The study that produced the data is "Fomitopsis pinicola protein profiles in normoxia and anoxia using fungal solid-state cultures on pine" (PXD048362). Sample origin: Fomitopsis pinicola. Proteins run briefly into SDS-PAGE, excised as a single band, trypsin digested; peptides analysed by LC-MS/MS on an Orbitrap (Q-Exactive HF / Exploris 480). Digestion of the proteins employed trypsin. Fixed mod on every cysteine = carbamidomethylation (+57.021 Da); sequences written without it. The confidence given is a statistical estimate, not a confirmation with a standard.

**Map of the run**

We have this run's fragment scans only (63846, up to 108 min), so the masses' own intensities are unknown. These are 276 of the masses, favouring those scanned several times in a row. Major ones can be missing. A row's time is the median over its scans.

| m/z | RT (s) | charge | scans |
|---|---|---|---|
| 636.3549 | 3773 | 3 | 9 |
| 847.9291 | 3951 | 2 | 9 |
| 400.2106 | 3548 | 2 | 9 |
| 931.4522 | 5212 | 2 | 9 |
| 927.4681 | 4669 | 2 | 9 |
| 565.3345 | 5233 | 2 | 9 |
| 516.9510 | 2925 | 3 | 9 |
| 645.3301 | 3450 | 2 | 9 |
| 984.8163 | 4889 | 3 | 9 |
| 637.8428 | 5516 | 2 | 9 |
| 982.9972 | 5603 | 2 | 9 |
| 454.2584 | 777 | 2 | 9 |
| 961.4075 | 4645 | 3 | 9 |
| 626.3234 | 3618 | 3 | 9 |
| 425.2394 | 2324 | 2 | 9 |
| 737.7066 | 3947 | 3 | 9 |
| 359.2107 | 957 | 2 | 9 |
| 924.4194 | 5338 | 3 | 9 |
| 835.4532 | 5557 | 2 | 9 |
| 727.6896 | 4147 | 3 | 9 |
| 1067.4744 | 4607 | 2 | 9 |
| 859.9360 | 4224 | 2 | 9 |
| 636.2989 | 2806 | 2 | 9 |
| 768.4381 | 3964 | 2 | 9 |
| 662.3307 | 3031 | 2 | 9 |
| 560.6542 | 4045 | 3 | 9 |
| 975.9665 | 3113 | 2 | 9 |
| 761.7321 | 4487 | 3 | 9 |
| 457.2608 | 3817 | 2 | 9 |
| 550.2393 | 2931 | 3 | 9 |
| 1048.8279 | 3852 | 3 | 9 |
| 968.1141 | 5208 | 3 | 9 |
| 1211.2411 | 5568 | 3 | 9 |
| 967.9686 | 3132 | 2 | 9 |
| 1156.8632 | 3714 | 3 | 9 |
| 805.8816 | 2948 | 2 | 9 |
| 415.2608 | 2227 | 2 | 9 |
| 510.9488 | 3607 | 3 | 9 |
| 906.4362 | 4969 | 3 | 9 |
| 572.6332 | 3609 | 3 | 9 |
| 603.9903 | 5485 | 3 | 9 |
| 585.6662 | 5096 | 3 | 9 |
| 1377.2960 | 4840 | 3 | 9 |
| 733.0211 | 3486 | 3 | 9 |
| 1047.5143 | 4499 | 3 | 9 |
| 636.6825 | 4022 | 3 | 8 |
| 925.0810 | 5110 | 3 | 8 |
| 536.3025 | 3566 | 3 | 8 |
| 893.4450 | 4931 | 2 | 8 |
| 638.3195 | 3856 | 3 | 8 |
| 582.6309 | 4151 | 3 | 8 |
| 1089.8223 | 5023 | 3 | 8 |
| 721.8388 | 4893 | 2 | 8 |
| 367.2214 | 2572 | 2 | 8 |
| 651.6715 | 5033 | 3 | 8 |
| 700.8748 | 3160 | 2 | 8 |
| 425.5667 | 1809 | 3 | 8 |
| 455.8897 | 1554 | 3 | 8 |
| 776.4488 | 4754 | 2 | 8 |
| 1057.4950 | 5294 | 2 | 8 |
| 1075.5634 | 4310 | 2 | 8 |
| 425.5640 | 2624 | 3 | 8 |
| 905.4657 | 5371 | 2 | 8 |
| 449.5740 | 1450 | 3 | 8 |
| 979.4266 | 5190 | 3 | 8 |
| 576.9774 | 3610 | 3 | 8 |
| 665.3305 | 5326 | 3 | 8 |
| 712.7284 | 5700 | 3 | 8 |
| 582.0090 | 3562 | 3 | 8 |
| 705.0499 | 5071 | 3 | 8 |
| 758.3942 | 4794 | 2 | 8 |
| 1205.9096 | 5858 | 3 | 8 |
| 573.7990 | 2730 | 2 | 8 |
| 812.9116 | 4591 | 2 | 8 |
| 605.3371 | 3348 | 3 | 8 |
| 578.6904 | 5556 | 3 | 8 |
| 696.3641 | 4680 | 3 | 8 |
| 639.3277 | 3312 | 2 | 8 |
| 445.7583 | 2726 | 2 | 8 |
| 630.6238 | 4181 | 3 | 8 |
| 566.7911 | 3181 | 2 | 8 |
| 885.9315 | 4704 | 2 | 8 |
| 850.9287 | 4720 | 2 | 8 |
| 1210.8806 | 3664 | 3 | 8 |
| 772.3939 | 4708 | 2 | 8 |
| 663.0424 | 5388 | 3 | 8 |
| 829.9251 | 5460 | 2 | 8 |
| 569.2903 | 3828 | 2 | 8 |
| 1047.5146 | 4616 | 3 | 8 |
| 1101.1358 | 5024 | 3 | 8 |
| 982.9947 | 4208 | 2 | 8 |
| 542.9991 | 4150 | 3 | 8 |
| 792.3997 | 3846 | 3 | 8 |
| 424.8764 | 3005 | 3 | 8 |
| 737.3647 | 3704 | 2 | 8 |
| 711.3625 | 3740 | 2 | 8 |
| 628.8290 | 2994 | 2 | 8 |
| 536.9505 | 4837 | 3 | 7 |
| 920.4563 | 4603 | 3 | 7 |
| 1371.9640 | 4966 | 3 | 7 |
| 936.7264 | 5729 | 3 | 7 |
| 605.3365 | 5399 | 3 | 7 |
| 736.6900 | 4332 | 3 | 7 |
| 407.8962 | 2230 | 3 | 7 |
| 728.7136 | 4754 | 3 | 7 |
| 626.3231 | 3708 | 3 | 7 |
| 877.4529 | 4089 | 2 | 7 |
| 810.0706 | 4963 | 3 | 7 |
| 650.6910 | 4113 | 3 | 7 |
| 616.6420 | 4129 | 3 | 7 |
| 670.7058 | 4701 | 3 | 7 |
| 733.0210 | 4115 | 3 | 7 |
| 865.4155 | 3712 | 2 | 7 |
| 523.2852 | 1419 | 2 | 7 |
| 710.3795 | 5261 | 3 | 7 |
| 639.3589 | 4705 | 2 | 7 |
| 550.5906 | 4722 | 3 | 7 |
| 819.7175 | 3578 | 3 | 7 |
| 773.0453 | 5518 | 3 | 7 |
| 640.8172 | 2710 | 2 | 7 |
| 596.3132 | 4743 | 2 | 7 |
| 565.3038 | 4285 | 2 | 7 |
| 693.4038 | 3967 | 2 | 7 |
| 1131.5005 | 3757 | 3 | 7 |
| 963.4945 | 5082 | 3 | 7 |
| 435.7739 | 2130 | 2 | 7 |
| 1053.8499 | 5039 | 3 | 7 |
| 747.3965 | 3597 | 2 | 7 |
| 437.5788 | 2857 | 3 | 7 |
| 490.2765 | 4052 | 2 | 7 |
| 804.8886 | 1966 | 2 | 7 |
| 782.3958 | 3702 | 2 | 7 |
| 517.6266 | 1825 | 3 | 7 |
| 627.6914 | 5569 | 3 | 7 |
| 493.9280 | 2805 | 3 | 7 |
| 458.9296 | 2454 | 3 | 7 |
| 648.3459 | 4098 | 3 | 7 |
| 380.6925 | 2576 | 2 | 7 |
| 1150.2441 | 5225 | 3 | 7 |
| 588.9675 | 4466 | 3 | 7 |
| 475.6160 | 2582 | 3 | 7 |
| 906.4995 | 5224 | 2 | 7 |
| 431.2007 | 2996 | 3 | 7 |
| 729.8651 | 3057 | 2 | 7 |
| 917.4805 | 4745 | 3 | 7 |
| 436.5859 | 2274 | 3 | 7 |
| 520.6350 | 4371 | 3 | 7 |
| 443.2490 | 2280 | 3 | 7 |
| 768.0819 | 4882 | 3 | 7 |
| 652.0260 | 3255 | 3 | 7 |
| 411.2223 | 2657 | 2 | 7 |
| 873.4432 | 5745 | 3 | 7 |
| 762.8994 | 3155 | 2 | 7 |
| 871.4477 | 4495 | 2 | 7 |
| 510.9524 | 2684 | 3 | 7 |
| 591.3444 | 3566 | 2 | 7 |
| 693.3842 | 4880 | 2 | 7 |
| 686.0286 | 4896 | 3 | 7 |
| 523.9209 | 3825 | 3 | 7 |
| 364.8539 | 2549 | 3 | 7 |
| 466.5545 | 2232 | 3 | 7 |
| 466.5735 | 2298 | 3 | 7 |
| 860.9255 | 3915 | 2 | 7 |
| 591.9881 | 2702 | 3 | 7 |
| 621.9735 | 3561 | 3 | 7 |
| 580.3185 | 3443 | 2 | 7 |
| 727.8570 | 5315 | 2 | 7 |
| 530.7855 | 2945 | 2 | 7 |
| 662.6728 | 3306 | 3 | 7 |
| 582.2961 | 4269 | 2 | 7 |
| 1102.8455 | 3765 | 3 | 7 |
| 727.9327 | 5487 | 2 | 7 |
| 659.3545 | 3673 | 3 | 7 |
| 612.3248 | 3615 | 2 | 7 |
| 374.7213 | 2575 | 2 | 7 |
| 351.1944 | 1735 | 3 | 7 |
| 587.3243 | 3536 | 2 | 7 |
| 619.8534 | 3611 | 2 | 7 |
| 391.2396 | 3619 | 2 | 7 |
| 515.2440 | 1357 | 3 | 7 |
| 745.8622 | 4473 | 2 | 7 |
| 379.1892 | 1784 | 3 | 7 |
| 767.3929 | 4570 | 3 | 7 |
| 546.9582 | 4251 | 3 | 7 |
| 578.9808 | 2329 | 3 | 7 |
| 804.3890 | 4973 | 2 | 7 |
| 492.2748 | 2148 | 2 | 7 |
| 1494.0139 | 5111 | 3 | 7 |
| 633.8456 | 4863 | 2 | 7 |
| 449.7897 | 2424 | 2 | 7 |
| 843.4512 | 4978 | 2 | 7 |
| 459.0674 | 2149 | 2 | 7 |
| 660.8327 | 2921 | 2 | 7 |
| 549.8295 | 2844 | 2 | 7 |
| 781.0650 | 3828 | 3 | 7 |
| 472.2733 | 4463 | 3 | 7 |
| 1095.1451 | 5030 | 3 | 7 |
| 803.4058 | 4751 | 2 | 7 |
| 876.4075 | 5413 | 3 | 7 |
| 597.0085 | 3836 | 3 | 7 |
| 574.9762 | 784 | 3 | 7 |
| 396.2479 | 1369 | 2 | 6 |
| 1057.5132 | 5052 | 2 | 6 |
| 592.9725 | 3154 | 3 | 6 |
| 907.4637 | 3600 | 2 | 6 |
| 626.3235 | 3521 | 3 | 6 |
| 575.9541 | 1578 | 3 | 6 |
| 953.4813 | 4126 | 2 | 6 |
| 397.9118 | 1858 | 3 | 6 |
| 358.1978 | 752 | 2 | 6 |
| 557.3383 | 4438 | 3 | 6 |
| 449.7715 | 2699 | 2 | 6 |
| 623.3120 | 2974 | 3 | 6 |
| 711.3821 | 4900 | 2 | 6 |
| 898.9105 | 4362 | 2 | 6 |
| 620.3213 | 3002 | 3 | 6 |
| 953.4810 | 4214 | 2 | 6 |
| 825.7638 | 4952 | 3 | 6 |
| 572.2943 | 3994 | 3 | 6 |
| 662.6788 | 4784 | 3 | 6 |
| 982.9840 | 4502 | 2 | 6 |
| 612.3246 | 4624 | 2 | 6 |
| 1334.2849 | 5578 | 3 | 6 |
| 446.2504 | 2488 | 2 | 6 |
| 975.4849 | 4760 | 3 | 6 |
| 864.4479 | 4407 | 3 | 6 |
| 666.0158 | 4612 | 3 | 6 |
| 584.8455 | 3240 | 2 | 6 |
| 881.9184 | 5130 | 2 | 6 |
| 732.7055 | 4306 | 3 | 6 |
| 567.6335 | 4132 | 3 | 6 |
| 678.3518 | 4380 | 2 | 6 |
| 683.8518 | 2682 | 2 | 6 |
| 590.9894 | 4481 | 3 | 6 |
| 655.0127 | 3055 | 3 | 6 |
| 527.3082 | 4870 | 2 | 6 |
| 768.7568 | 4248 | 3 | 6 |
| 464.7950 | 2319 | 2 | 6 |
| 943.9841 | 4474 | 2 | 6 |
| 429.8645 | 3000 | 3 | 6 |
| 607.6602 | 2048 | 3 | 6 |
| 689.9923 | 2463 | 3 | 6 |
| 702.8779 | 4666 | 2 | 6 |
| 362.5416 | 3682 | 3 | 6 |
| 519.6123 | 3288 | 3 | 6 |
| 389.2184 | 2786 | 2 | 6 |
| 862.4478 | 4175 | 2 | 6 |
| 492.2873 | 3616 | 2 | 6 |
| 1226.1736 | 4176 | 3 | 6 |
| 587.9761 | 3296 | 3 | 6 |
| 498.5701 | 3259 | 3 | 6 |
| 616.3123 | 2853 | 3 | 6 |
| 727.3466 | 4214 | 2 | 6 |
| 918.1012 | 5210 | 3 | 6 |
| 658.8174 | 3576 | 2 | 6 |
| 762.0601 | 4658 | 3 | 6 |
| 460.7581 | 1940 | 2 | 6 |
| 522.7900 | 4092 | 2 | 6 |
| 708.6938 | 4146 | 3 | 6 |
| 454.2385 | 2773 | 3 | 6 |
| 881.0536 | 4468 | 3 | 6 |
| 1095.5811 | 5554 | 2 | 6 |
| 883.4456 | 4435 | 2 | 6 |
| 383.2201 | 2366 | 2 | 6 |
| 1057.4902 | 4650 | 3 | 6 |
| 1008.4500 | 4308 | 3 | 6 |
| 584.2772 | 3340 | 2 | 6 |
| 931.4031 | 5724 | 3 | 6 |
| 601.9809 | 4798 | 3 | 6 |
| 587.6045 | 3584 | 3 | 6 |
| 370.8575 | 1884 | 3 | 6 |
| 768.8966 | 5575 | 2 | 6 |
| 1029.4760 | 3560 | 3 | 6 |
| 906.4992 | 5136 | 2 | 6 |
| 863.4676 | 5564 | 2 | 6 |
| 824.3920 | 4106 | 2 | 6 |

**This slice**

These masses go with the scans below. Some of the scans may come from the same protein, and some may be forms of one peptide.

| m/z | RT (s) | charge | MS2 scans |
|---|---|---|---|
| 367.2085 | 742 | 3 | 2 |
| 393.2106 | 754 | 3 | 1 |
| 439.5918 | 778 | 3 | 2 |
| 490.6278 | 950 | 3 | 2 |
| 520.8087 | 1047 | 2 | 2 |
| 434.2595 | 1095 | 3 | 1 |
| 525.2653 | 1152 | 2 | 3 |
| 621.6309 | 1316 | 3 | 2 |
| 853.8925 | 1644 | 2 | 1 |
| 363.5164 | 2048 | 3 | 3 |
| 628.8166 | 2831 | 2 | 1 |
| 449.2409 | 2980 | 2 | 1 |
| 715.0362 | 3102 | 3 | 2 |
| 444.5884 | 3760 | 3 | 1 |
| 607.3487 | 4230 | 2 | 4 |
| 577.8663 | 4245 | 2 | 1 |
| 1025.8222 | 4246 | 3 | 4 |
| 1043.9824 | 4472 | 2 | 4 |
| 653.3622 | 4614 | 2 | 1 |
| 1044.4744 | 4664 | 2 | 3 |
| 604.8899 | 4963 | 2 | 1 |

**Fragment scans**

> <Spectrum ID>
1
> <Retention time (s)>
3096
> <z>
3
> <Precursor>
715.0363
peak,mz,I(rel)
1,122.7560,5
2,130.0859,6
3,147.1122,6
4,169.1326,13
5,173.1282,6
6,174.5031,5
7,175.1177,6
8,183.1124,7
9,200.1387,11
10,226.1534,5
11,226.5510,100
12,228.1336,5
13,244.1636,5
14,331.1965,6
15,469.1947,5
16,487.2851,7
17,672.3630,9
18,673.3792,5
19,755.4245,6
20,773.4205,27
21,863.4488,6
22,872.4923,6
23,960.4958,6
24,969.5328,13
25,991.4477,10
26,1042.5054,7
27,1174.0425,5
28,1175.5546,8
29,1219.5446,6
Fragment annotation: 147.1122 y1; 244.1636 y2; 331.1965 y3; 487.2851 y5; 672.3630 y7; 969.5328 y10; 228.1336 b2; 130.0859 y1-NH3; 226.1534 y2-H2O; 1042.5054 b9-H2O; 200.1387 a2
Ranked matches: {"NLGQHYFVTNPVTGQGVSPK": "probable"}

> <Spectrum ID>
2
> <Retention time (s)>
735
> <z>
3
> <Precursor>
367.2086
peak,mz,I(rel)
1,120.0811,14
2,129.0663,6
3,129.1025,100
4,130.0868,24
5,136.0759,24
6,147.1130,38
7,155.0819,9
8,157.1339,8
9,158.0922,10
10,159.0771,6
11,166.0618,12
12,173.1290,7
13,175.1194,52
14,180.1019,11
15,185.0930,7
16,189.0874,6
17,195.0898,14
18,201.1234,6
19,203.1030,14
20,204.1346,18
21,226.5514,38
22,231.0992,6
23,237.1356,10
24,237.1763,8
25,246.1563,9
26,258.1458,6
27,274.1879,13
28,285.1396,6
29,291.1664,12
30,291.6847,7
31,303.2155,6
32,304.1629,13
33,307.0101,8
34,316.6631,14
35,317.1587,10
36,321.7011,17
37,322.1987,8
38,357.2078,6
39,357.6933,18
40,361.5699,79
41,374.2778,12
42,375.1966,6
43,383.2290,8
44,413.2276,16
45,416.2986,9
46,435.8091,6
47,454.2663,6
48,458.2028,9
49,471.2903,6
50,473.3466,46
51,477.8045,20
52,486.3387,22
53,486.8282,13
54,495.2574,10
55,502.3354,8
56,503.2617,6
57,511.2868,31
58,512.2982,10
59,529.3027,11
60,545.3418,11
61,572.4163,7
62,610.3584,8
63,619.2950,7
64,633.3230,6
Fragment annotation: 175.1194 y1; 303.2155 y2; 416.2986 y3; 545.3418 y4; 321.7011 y5²⁺; 158.0922 y1-NH3
Ranked matches: {"KVDDPEIKR": "probable"}

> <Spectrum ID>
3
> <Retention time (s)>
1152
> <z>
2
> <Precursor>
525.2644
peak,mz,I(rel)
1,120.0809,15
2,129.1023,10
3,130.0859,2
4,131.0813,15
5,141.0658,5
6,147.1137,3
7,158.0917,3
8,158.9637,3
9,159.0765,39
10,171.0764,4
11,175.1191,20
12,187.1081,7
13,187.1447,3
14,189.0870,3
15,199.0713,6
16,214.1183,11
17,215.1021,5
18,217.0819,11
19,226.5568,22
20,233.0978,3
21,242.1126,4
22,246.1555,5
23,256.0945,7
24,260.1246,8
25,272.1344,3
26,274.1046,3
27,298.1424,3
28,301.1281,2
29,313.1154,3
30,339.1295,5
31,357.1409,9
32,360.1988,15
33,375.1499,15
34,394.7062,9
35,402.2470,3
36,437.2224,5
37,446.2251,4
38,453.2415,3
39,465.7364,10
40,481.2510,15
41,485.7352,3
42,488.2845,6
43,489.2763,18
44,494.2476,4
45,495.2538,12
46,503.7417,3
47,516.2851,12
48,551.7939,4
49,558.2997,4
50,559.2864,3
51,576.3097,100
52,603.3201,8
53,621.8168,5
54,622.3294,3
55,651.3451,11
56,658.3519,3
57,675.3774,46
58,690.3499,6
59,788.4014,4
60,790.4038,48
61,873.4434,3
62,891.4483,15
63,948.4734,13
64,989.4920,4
Fragment annotation: 175.1191 y1; 402.2470 y3; 489.2763 y4; 576.3097 y5; 675.3774 y6; 790.4038 y7; 891.4483 y8; 446.2251 y8²⁺; 948.4734 y9; 159.0765 b2; 260.1246 b3; 375.1499 b4; 158.0917 y1-NH3; 558.2997 y5-H2O; 559.2864 y5-NH3; 658.3519 y6-NH3; 873.4434 y8-H2O; 437.2224 y8-H2O²⁺; 465.7364 y9-H2O²⁺; 141.0658 b2-H2O; 242.1126 b3-H2O; 357.1409 b4-H2O; 131.0813 a2; 187.1081 internal-VS; 189.0870 internal-TD-CO; 199.0713 internal-TD-H2O; 215.1021 internal-DV; 217.0819 internal-TD; 256.0945 internal-GTD-H2O; 274.1046 internal-GTD
Ranked matches: {"TGTDVSSNLR": "secure"}

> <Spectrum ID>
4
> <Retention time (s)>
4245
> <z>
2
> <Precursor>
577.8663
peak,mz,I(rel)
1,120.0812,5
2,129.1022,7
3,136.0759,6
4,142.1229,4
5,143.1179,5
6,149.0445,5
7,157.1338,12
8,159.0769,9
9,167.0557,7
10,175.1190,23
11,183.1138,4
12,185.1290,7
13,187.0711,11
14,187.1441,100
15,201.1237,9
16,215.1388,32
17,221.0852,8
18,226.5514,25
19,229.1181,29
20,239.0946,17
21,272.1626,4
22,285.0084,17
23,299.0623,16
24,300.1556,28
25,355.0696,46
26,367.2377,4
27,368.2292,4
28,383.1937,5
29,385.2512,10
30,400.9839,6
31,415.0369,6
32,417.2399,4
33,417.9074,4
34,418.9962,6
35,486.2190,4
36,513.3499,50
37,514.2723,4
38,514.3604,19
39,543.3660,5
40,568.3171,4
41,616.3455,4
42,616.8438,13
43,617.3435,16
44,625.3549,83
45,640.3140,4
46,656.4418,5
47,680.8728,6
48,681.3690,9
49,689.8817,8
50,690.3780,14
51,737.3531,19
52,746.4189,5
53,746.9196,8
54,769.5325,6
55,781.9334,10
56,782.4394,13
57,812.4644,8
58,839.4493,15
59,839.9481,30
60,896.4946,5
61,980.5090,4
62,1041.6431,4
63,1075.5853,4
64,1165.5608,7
Fragment annotation: 175.1190 y1; 543.3660 y5; 656.4418 y6; 769.5325 y7; 1041.6431 y10; 201.1237 b2; 183.1138 b2-H2O
Ranked matches: {"LSGQLLLGVVR": "probable"}

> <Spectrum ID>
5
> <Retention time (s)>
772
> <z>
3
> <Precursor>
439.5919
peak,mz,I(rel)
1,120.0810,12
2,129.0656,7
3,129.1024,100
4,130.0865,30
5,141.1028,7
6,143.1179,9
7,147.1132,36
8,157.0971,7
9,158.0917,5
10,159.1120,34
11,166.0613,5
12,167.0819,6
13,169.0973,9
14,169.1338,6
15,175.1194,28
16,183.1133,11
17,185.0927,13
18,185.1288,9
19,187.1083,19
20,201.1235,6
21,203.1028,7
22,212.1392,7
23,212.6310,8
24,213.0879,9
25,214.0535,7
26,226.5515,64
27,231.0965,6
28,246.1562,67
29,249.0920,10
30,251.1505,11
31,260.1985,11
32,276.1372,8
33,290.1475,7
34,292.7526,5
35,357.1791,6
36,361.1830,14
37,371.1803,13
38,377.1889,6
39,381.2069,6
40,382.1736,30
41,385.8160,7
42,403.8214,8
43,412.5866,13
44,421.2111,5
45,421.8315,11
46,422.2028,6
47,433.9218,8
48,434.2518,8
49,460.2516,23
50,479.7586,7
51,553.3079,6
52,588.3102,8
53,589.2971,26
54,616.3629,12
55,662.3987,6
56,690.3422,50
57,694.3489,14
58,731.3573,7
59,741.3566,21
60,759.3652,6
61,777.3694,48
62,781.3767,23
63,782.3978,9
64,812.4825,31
Fragment annotation: 147.1132 y1; 260.1985 y2; 616.3629 y5; 812.4825 y7; 377.1889 b3; 479.7586 b8²⁺; 129.1024 y1-H2O; 130.0865 y1-NH3; 212.1392 b2-H2O; 433.9218 parent-NH3³⁺; 434.2518 parent-NH3³⁺ 13C
Ranked matches: {"KTM[+15.9949]KPVEQVLK": "probable"}
Further peaks fit a co-eluting peptide: VSTEVDAR, charge 2, m/z 438.72; its peaks: 175.1194 y1; 187.1083 b2; 246.1562 y2; 361.1830 y3; 460.2516 y4; 589.2971 y5; 690.3422 y6

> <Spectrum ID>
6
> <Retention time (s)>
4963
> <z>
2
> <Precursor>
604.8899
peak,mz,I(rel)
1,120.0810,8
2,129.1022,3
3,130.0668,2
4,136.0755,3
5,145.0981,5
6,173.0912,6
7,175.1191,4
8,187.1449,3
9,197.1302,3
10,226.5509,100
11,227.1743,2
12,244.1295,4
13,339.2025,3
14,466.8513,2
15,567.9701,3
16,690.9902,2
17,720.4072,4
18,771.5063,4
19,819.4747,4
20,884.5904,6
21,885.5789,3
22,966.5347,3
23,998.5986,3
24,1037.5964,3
Fragment annotation: 175.1191 y1; 771.5063 y7; 884.5904 y8; 197.1302 b2
Ranked matches: {"VPQLLLIVSAR": "probable"}

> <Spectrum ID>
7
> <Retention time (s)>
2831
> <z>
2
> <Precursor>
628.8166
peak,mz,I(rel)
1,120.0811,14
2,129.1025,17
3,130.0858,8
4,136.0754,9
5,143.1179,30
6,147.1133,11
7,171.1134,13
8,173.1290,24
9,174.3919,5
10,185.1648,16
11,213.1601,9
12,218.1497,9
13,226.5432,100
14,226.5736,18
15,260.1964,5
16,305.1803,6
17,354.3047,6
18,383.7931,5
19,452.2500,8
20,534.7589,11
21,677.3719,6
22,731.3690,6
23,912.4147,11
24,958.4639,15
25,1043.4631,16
Fragment annotation: 147.1133 y1; 218.1497 y2; 305.1803 y3; 452.2500 y4; 958.4639 y9; 171.1134 b2; 129.1025 y1-H2O; 130.0858 y1-NH3; 534.7589 y10-H2O²⁺; 143.1179 a2; 120.0811 immonium F
Ranked matches: {"GLQGSFNTFSAK": "secure"}

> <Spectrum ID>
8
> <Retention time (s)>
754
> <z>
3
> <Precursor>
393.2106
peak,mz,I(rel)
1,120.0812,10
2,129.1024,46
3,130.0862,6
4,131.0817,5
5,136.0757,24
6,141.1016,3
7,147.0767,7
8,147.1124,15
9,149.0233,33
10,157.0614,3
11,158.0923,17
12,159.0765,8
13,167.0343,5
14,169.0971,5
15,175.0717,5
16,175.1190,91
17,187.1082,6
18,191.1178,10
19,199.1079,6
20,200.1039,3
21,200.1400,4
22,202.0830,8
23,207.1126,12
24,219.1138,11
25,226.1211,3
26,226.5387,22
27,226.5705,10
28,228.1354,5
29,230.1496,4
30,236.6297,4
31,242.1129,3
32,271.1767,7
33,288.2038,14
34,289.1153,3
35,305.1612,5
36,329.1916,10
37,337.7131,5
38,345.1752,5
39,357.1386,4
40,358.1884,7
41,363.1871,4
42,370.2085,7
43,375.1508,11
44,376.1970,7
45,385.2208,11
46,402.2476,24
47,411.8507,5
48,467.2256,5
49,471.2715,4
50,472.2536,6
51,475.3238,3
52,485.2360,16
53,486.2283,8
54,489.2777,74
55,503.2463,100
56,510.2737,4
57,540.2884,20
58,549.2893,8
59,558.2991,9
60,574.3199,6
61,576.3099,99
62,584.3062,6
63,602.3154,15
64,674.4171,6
Relative to scan 3, this peptide measures about 128.10 Da heavier. Shared peaks include that scan's y1, y3, y4 and y5. Moved by the same mass: scan 3's b4 to 503.2463 (b5 here).
Fragment annotation: 175.1190 y1; 288.2038 y2; 402.2476 y3; 489.2777 y4; 576.3099 y5; 230.1496 b2; 503.2463 b5; 602.3154 b6; 345.1752 b7²⁺; 158.0923 y1-NH3; 271.1767 y2-NH3; 385.2208 y3-NH3; 471.2715 y4-H2O; 472.2536 y4-NH3; 236.6297 y4-NH3²⁺; 558.2991 y5-H2O; 329.1916 y6-H2O²⁺; 370.2085 b4-H2O; 485.2360 b5-H2O; 584.3062 b6-H2O; 574.3199 a6; 131.0817 internal-TG-CO; 147.0767 internal-SS-CO; 157.0614 internal-SS-H2O; 159.0765 internal-TG; 169.0971 internal-VS-H2O; 175.0717 internal-SS; 187.1082 internal-VS; 200.1400 internal-NL-CO; 202.0830 internal-SN; 228.1354 internal-NL; 289.1153 internal-SSN; 375.1508 internal-TGTD
Ranked matches: {"KTGTDVSSNLR": "secure"}

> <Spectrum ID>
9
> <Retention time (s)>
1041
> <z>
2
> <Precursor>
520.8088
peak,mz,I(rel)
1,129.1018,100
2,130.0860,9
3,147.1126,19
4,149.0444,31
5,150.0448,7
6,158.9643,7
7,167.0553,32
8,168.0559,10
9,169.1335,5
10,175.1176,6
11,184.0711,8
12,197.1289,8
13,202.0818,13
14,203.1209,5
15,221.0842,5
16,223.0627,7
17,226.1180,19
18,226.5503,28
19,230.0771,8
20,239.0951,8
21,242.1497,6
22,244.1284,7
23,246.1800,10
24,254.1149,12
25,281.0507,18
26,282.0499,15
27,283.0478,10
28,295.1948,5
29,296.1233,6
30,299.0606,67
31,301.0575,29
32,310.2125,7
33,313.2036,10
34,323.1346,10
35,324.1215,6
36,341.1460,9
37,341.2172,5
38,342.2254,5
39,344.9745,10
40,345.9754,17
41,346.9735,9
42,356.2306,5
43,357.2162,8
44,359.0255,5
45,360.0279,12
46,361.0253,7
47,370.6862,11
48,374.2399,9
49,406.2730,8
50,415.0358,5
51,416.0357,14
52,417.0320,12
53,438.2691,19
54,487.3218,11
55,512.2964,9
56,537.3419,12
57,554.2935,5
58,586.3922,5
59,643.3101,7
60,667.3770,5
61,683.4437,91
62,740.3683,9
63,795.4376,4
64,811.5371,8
Fragment annotation: 147.1126 y1; 246.1800 y2; 374.2399 y3; 487.3218 y4; 586.3922 y5; 683.4437 y6; 342.2254 y6²⁺; 811.5371 y7; 406.2730 y7²⁺; 230.0771 b2; 554.2935 b5; 667.3770 b6; 795.4376 b7; 129.1018 y1-H2O; 130.0860 y1-NH3; 356.2306 y3-H2O; 357.2162 y3-NH3; 341.1460 b3-NH3; 202.0818 a2; 512.2964 parent-NH3²⁺; 310.2125 internal-PVI; 341.2172 internal-VIQ; 438.2691 internal-PVIQ; 537.3419 internal-PVIQV
Ranked matches: {"NDKPVIQVK": "secure"}

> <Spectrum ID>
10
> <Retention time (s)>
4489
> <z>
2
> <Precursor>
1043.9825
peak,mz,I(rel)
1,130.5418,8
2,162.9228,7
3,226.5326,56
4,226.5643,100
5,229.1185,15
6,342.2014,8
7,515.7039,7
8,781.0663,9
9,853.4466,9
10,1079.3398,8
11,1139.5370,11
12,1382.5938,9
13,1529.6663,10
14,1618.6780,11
Fragment annotation: 853.4466 y7; 1139.5370 y10; 1382.5938 y12; 1529.6663 y13; 229.1185 b2; 342.2014 b3
Ranked matches: {"VEIESFENGNDFSETLTR": "probable"}

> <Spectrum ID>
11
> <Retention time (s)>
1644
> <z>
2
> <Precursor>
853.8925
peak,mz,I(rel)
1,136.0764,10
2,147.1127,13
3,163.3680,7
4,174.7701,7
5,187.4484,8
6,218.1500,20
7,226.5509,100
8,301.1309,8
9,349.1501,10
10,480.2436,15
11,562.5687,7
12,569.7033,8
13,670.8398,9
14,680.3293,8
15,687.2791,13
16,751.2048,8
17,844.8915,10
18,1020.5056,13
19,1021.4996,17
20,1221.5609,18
Fragment annotation: 147.1127 y1; 218.1500 y2; 480.2436 y4; 1020.5056 y9; 1221.5609 y11; 349.1501 b3; 687.2791 b6; 844.8915 parent-H2O²⁺; 136.0764 immonium Y
Ranked matches: {"NAYHSNPENTVFDAK": "probable"}

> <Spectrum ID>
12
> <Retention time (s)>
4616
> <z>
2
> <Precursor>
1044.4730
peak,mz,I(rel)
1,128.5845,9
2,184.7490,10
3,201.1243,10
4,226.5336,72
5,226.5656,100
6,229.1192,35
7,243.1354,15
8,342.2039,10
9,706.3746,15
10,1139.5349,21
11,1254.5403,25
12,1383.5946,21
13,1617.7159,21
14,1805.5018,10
Relative to scan 10, the neutral mass is about 0.98 Da heavier. Shared peaks include scan 10's b2, b3 and y10. Moved by the same mass: scan 10's y12 to 1383.5946.
Fragment annotation: 706.3746 y6; 1139.5349 y10; 1383.5946 y12; 1617.7159 y14; 229.1192 b2; 342.2039 b3; 201.1243 a2; 243.1354 internal-EI
Ranked matches: {"VEIESFEN[+0.9840]GNDFSETLTR": "probable"}

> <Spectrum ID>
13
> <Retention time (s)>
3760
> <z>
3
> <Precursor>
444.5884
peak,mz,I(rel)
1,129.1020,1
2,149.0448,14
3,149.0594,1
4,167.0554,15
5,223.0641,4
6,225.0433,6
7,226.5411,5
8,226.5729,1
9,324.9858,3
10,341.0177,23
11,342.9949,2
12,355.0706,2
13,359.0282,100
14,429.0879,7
Fragment annotation: none
Ranked matches: {"VFKDPVNMLLR": "uncertain"}

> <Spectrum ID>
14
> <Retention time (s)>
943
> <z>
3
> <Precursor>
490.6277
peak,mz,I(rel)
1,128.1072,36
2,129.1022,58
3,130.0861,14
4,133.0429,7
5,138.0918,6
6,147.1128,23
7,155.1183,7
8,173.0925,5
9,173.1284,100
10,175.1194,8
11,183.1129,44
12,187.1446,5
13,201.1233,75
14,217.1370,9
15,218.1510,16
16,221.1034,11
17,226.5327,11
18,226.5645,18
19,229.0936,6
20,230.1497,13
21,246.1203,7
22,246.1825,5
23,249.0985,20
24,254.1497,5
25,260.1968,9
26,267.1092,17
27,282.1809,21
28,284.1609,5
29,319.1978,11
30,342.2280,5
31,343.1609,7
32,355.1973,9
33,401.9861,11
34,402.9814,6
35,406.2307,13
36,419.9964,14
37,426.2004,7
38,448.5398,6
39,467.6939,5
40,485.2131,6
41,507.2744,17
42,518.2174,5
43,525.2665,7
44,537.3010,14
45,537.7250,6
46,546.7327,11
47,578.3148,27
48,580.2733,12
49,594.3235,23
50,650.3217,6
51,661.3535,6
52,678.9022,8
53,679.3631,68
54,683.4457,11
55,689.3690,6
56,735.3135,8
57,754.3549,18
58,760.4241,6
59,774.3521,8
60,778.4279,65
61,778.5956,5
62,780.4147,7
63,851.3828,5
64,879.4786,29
Relative to scan 9, this peptide measures about 429.26 Da heavier. Recurring here: that scan's y1, y2, y6 and y6²⁺.
Fragment annotation: 147.1128 y1; 246.1825 y2; 683.4457 y6; 342.2280 y6²⁺; 678.9022 y12²⁺; 129.1022 y1-H2O; 130.0861 y1-NH3; 284.1609 b3-H2O; 187.1446 a2
Ranked matches: {"ITSKNDKPVIQVK": "probable"}

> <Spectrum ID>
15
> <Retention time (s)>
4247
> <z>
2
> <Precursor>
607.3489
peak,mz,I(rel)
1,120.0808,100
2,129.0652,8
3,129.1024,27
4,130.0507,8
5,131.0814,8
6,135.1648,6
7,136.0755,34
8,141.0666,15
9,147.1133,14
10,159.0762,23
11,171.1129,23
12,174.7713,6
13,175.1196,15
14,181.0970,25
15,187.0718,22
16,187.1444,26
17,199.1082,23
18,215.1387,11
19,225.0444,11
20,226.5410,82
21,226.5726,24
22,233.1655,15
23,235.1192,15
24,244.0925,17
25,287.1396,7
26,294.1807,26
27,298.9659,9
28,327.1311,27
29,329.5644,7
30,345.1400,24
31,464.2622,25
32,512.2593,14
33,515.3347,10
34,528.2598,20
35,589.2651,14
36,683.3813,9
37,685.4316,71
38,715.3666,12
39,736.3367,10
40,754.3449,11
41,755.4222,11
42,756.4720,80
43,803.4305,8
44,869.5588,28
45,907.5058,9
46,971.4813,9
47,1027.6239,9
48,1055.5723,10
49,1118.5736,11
Fragment annotation: 175.1196 y1; 515.3347 y4; 685.4316 y6; 756.4720 y7; 869.5588 y8; 1027.6239 y10; 187.0718 b2; 244.0925 b3; 345.1400 b4; 327.1311 b4-H2O; 159.0762 a2
Ranked matches: {"DAGTIAGLQVLR": "secure"}

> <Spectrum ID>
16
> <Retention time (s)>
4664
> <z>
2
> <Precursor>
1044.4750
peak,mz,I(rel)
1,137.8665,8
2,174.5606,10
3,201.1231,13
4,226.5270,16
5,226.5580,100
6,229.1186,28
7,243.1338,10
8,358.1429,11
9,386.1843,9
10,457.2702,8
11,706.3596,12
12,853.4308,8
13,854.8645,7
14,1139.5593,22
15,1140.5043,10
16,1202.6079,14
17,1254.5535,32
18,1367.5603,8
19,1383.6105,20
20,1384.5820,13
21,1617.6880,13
The same precursor as scan 12. A modification may sit on another residue here, which would move the fragments between the two sites. Recurring here: scan 12's b2, y6, y12 and y14.
Fragment annotation: 706.3596 y6; 853.4308 y7; 1140.5043 y10; 1254.5535 y11; 1383.6105 y12; 1617.6880 y14; 229.1186 b2; 201.1231 a2
Ranked matches: {"VEIESFENGN[+0.9840]DFSETLTR": "favoured", "VEIESFEN[+0.9840]GNDFSETLTR": "outside chance"}
Localization is not certain.

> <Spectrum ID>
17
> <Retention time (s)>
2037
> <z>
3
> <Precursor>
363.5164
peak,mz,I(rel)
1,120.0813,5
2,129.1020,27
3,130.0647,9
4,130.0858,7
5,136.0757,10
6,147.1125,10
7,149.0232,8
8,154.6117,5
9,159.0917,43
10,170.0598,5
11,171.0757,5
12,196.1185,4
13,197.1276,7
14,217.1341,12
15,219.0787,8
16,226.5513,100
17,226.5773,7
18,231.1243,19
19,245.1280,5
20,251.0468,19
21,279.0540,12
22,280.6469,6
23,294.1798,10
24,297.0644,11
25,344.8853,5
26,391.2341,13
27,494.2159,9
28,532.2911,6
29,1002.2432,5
Fragment annotation: 147.1125 y1; 294.1798 y2; 391.2341 y3; 196.1185 y3²⁺; 129.1020 y1-H2O; 130.0858 y1-NH3; 280.6469 y4-NH3²⁺; 494.2159 b4-H2O; 219.0787 a2; 120.0813 immonium F; 159.0917 immonium W
Ranked matches: {"DMKHWPFK": "probable"}

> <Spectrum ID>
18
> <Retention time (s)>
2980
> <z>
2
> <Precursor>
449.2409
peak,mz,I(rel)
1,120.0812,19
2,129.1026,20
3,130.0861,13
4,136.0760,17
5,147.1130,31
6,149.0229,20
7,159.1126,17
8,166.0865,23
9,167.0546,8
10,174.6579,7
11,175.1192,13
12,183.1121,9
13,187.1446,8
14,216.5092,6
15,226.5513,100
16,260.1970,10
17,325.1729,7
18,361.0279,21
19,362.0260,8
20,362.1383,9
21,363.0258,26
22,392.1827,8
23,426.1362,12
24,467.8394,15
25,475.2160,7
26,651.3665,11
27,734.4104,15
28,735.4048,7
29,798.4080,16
Fragment annotation: 147.1130 y1; 260.1970 y2; 651.3665 y5; 798.4080 y6; 362.1383 b3; 129.1026 y1-H2O; 130.0861 y1-NH3; 734.4104 y6-CH4SO; 183.1121 b2-CH4SO; 392.1827 internal-DYL; 426.1362 internal-M[+15.9949]DY; 136.0760 immonium Y
Ranked matches: {"VM[+15.9949]DYLIK": "secure"}

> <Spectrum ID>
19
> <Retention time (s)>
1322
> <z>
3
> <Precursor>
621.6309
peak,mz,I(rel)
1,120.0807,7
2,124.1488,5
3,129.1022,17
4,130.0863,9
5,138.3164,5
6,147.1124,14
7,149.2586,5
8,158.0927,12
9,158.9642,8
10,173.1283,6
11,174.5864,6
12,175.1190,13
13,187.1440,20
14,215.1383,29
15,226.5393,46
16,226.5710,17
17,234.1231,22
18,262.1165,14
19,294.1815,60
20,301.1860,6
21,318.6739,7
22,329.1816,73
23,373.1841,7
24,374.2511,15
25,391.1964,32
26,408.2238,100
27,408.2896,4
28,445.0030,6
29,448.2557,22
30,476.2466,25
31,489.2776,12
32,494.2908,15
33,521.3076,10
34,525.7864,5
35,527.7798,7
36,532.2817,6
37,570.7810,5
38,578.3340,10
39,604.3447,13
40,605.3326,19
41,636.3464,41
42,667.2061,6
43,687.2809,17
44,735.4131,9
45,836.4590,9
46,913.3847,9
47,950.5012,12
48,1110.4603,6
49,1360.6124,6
Relative to scan 11, the neutral mass is about 156.10 Da heavier. Recurring here: that scan's b6. Shifted by that mass: that scan's y2 to 374.2511 (y3 here), y4 to 636.3464 (y5 here).
Fragment annotation: 175.1190 y1; 374.2511 y3; 489.2776 y4; 636.3464 y5; 318.6739 y5²⁺; 735.4131 y6; 836.4590 y7; 950.5012 y8; 687.2809 b6; 913.3847 b8; 1110.4603 b10-H2O; 158.0927 a2; 120.0807 immonium F
Ranked matches: {"NAYHSNPENTVFDAKR": "secure"}

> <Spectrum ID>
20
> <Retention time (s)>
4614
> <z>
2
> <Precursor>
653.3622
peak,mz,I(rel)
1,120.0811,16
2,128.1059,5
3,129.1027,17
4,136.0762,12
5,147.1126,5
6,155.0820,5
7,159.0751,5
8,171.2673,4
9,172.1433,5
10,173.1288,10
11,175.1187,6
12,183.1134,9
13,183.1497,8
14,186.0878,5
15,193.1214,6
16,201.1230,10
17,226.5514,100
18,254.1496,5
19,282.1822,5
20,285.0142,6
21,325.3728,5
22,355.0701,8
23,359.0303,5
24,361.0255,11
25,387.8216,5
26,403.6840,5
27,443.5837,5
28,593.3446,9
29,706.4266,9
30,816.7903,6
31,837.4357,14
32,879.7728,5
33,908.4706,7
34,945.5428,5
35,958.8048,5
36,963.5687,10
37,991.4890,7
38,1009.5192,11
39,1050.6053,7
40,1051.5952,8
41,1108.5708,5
Fragment annotation: 175.1187 y1; 593.3446 y5; 706.4266 y6; 963.5687 y9; 1050.6053 y10; 159.0751 b2; 945.5428 y9-H2O; 136.0762 immonium Y
Ranked matches: {"ASPSGSLLAYLAR": "secure"}

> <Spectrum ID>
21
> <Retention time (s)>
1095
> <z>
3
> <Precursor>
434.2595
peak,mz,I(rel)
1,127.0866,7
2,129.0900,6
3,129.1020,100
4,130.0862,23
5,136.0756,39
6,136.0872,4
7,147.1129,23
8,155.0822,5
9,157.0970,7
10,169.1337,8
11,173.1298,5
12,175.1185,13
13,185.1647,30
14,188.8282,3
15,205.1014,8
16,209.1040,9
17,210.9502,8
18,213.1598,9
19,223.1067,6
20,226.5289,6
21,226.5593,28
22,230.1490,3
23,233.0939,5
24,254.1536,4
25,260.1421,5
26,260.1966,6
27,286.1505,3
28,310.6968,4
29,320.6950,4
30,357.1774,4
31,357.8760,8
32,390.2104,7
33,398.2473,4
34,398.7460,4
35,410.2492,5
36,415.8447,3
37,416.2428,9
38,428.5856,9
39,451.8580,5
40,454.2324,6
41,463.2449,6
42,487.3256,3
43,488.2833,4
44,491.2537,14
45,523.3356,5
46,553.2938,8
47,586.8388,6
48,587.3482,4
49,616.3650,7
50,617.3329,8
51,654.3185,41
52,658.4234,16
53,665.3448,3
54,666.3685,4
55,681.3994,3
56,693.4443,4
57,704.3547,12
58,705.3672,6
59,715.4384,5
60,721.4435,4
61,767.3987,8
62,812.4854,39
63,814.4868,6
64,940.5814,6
Relative to scan 5, this peptide measures about 16.00 Da lighter. The peaks in common include scan 5's y1, y2, y5 and y7.
Fragment annotation: 147.1129 y1; 260.1966 y2; 487.3256 y4; 616.3650 y5; 715.4384 y6; 812.4854 y7; 940.5814 y8; 357.8760 y9³⁺; 586.8388 y10²⁺; 230.1490 b2; 129.1020 y1-H2O; 130.0862 y1-NH3; 463.2449 b8-NH3²⁺; 428.5856 parent-NH3³⁺; 357.1774 internal-VEQ; 454.2324 internal-PVEQ; 553.2938 internal-PVEQV
Ranked matches: {"KTMKPVEQVLK": "secure"}

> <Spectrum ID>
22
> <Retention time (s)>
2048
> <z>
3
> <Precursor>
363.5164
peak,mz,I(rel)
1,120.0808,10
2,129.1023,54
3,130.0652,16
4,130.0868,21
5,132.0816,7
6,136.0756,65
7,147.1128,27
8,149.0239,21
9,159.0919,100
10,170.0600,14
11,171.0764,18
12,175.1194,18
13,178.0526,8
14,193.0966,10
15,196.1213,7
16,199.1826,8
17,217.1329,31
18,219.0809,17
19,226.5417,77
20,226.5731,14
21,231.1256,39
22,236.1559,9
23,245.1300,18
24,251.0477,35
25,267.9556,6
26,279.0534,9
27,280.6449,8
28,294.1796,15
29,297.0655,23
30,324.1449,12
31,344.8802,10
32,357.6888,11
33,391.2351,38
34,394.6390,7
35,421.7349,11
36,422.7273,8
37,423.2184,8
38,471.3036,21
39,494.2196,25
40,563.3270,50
Same precursor as scan 17 and at about the same time. Recurring here: scan 17's y1, y2, y3 and y3²⁺.
Fragment annotation: 147.1128 y1; 294.1796 y2; 391.2351 y3; 196.1213 y3²⁺; 357.6888 y5²⁺; 421.7349 y6²⁺; 129.1023 y1-H2O; 130.0868 y1-NH3; 280.6449 y4-NH3²⁺; 494.2196 b4-H2O; 219.0809 a2; 120.0808 immonium F; 159.0919 immonium W
Ranked matches: {"DMKHWPFK": "secure"}

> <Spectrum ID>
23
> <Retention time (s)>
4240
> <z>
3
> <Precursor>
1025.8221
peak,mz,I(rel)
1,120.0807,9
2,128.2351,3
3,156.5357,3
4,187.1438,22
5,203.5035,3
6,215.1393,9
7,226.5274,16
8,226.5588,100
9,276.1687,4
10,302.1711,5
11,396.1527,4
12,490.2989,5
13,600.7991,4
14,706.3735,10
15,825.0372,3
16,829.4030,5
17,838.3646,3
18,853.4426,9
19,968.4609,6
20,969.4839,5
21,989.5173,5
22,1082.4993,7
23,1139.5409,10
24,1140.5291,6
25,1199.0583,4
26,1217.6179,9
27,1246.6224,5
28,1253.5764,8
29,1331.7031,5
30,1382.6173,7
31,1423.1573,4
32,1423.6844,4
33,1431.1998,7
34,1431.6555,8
Compared with scan 10, this peptide measures about 988.49 Da heavier. The peaks in common include that scan's y7, y10 and y12. Moved by the same mass: that scan's b2 to 1217.6179 (b11 here).
Fragment annotation: 276.1687 y2; 490.2989 y4; 706.3735 y6; 853.4426 y7; 968.4609 y8; 1139.5409 y10; 1253.5764 y11; 1382.6173 y12; 215.1393 b2; 302.1711 b3; 1217.6179 b11; 600.7991 b11-NH3²⁺; 187.1438 a2; 120.0807 immonium F
Ranked matches: {"TLSSQQSTRVEIESFENGNDFSETLTR": "secure"}

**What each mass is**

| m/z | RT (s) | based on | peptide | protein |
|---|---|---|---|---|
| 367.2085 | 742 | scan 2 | KVDDPEIKR | non-chaperonin molecular chaperone ATPase (S8DPM8) |
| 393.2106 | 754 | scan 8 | KTGTDVSSNLR | non-chaperonin molecular chaperone ATPase (S8DPM8) |
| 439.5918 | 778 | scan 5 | KTM[+15.9949]KPVEQVLK | non-chaperonin molecular chaperone ATPase (S8DPM8) |
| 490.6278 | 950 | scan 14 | ITSKNDKPVIQVK | non-chaperonin molecular chaperone ATPase (S8DPM8) |
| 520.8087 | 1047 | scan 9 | NDKPVIQVK | non-chaperonin molecular chaperone ATPase (S8DPM8) |
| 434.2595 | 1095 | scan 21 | KTMKPVEQVLK | non-chaperonin molecular chaperone ATPase (S8DPM8) |
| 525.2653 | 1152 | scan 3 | TGTDVSSNLR | non-chaperonin molecular chaperone ATPase (S8DPM8) |
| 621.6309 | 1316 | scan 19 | NAYHSNPENTVFDAKR | non-chaperonin molecular chaperone ATPase (S8DPM8) |
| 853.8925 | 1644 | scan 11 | NAYHSNPENTVFDAK | non-chaperonin molecular chaperone ATPase (S8DPM8) |
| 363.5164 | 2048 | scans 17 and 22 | DMKHWPFK | non-chaperonin molecular chaperone ATPase (S8DPM8) |
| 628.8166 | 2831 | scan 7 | GLQGSFNTFSAK | Transmembrane protein 135 N-terminal domain-containing protein (S8FRF3) |
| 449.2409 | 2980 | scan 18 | VM[+15.9949]DYLIK | non-chaperonin molecular chaperone ATPase (S8DPM8) |
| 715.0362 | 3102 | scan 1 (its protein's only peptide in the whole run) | NLGQHYFVTNPVTGQGVSPK | Malate dehydrogenase (S8FVG0) (rests on one peptide) |
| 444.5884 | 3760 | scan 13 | VFKDPVNMLLR (uncertain) | Transmembrane protein 135 N-terminal domain-containing protein (S8FRF3), if the peptide is right |
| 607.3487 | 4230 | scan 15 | DAGTIAGLQVLR | non-chaperonin molecular chaperone ATPase (S8DPM8) |
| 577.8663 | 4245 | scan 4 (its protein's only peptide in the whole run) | LSGQLLLGVVR | Rad21/Rec8-like protein N-terminal domain-containing protein (A0A165N1Q8) (rests on one peptide) |
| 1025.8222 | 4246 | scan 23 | TLSSQQSTRVEIESFENGNDFSETLTR | non-chaperonin molecular chaperone ATPase (S8DPM8) |
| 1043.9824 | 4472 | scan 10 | VEIESFENGNDFSETLTR | non-chaperonin molecular chaperone ATPase (S8DPM8) |
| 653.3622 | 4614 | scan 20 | ASPSGSLLAYLAR | Transmembrane protein 135 N-terminal domain-containing protein (S8FRF3) |
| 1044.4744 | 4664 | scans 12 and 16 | VEIESFEN[+0.9840]GNDFSETLTR | non-chaperonin molecular chaperone ATPase (S8DPM8) |
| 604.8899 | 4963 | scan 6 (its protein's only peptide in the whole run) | VPQLLLIVSAR | Mannose-P-dolichol utilization defect 1 protein homolog (S8FA59) (rests on one peptide) |

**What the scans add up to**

- Scans 2, 3, 5, 8, 9, 10, 11, 12, 14, 15, 16, 17, 18, 19, 21, 22 and 23: 13 peptides of non-chaperonin molecular chaperone ATPase (FOMPIDRAFT_1054958, S8DPM8, Fomitopsis schrenkii). These scans cover residues 101-116, 121-150, 184-195, 260-266, 271-281, 296-322 and 335-345 of its 655 residues.
- Scans 7 and 20: 2 peptides of Transmembrane protein 135 N-terminal domain-containing protein (FOMPIDRAFT_1060174, S8FRF3, Fomitopsis schrenkii). These scans cover residues 264-275 and 473-485 of its 590 residues. Scan 13 may belong here too.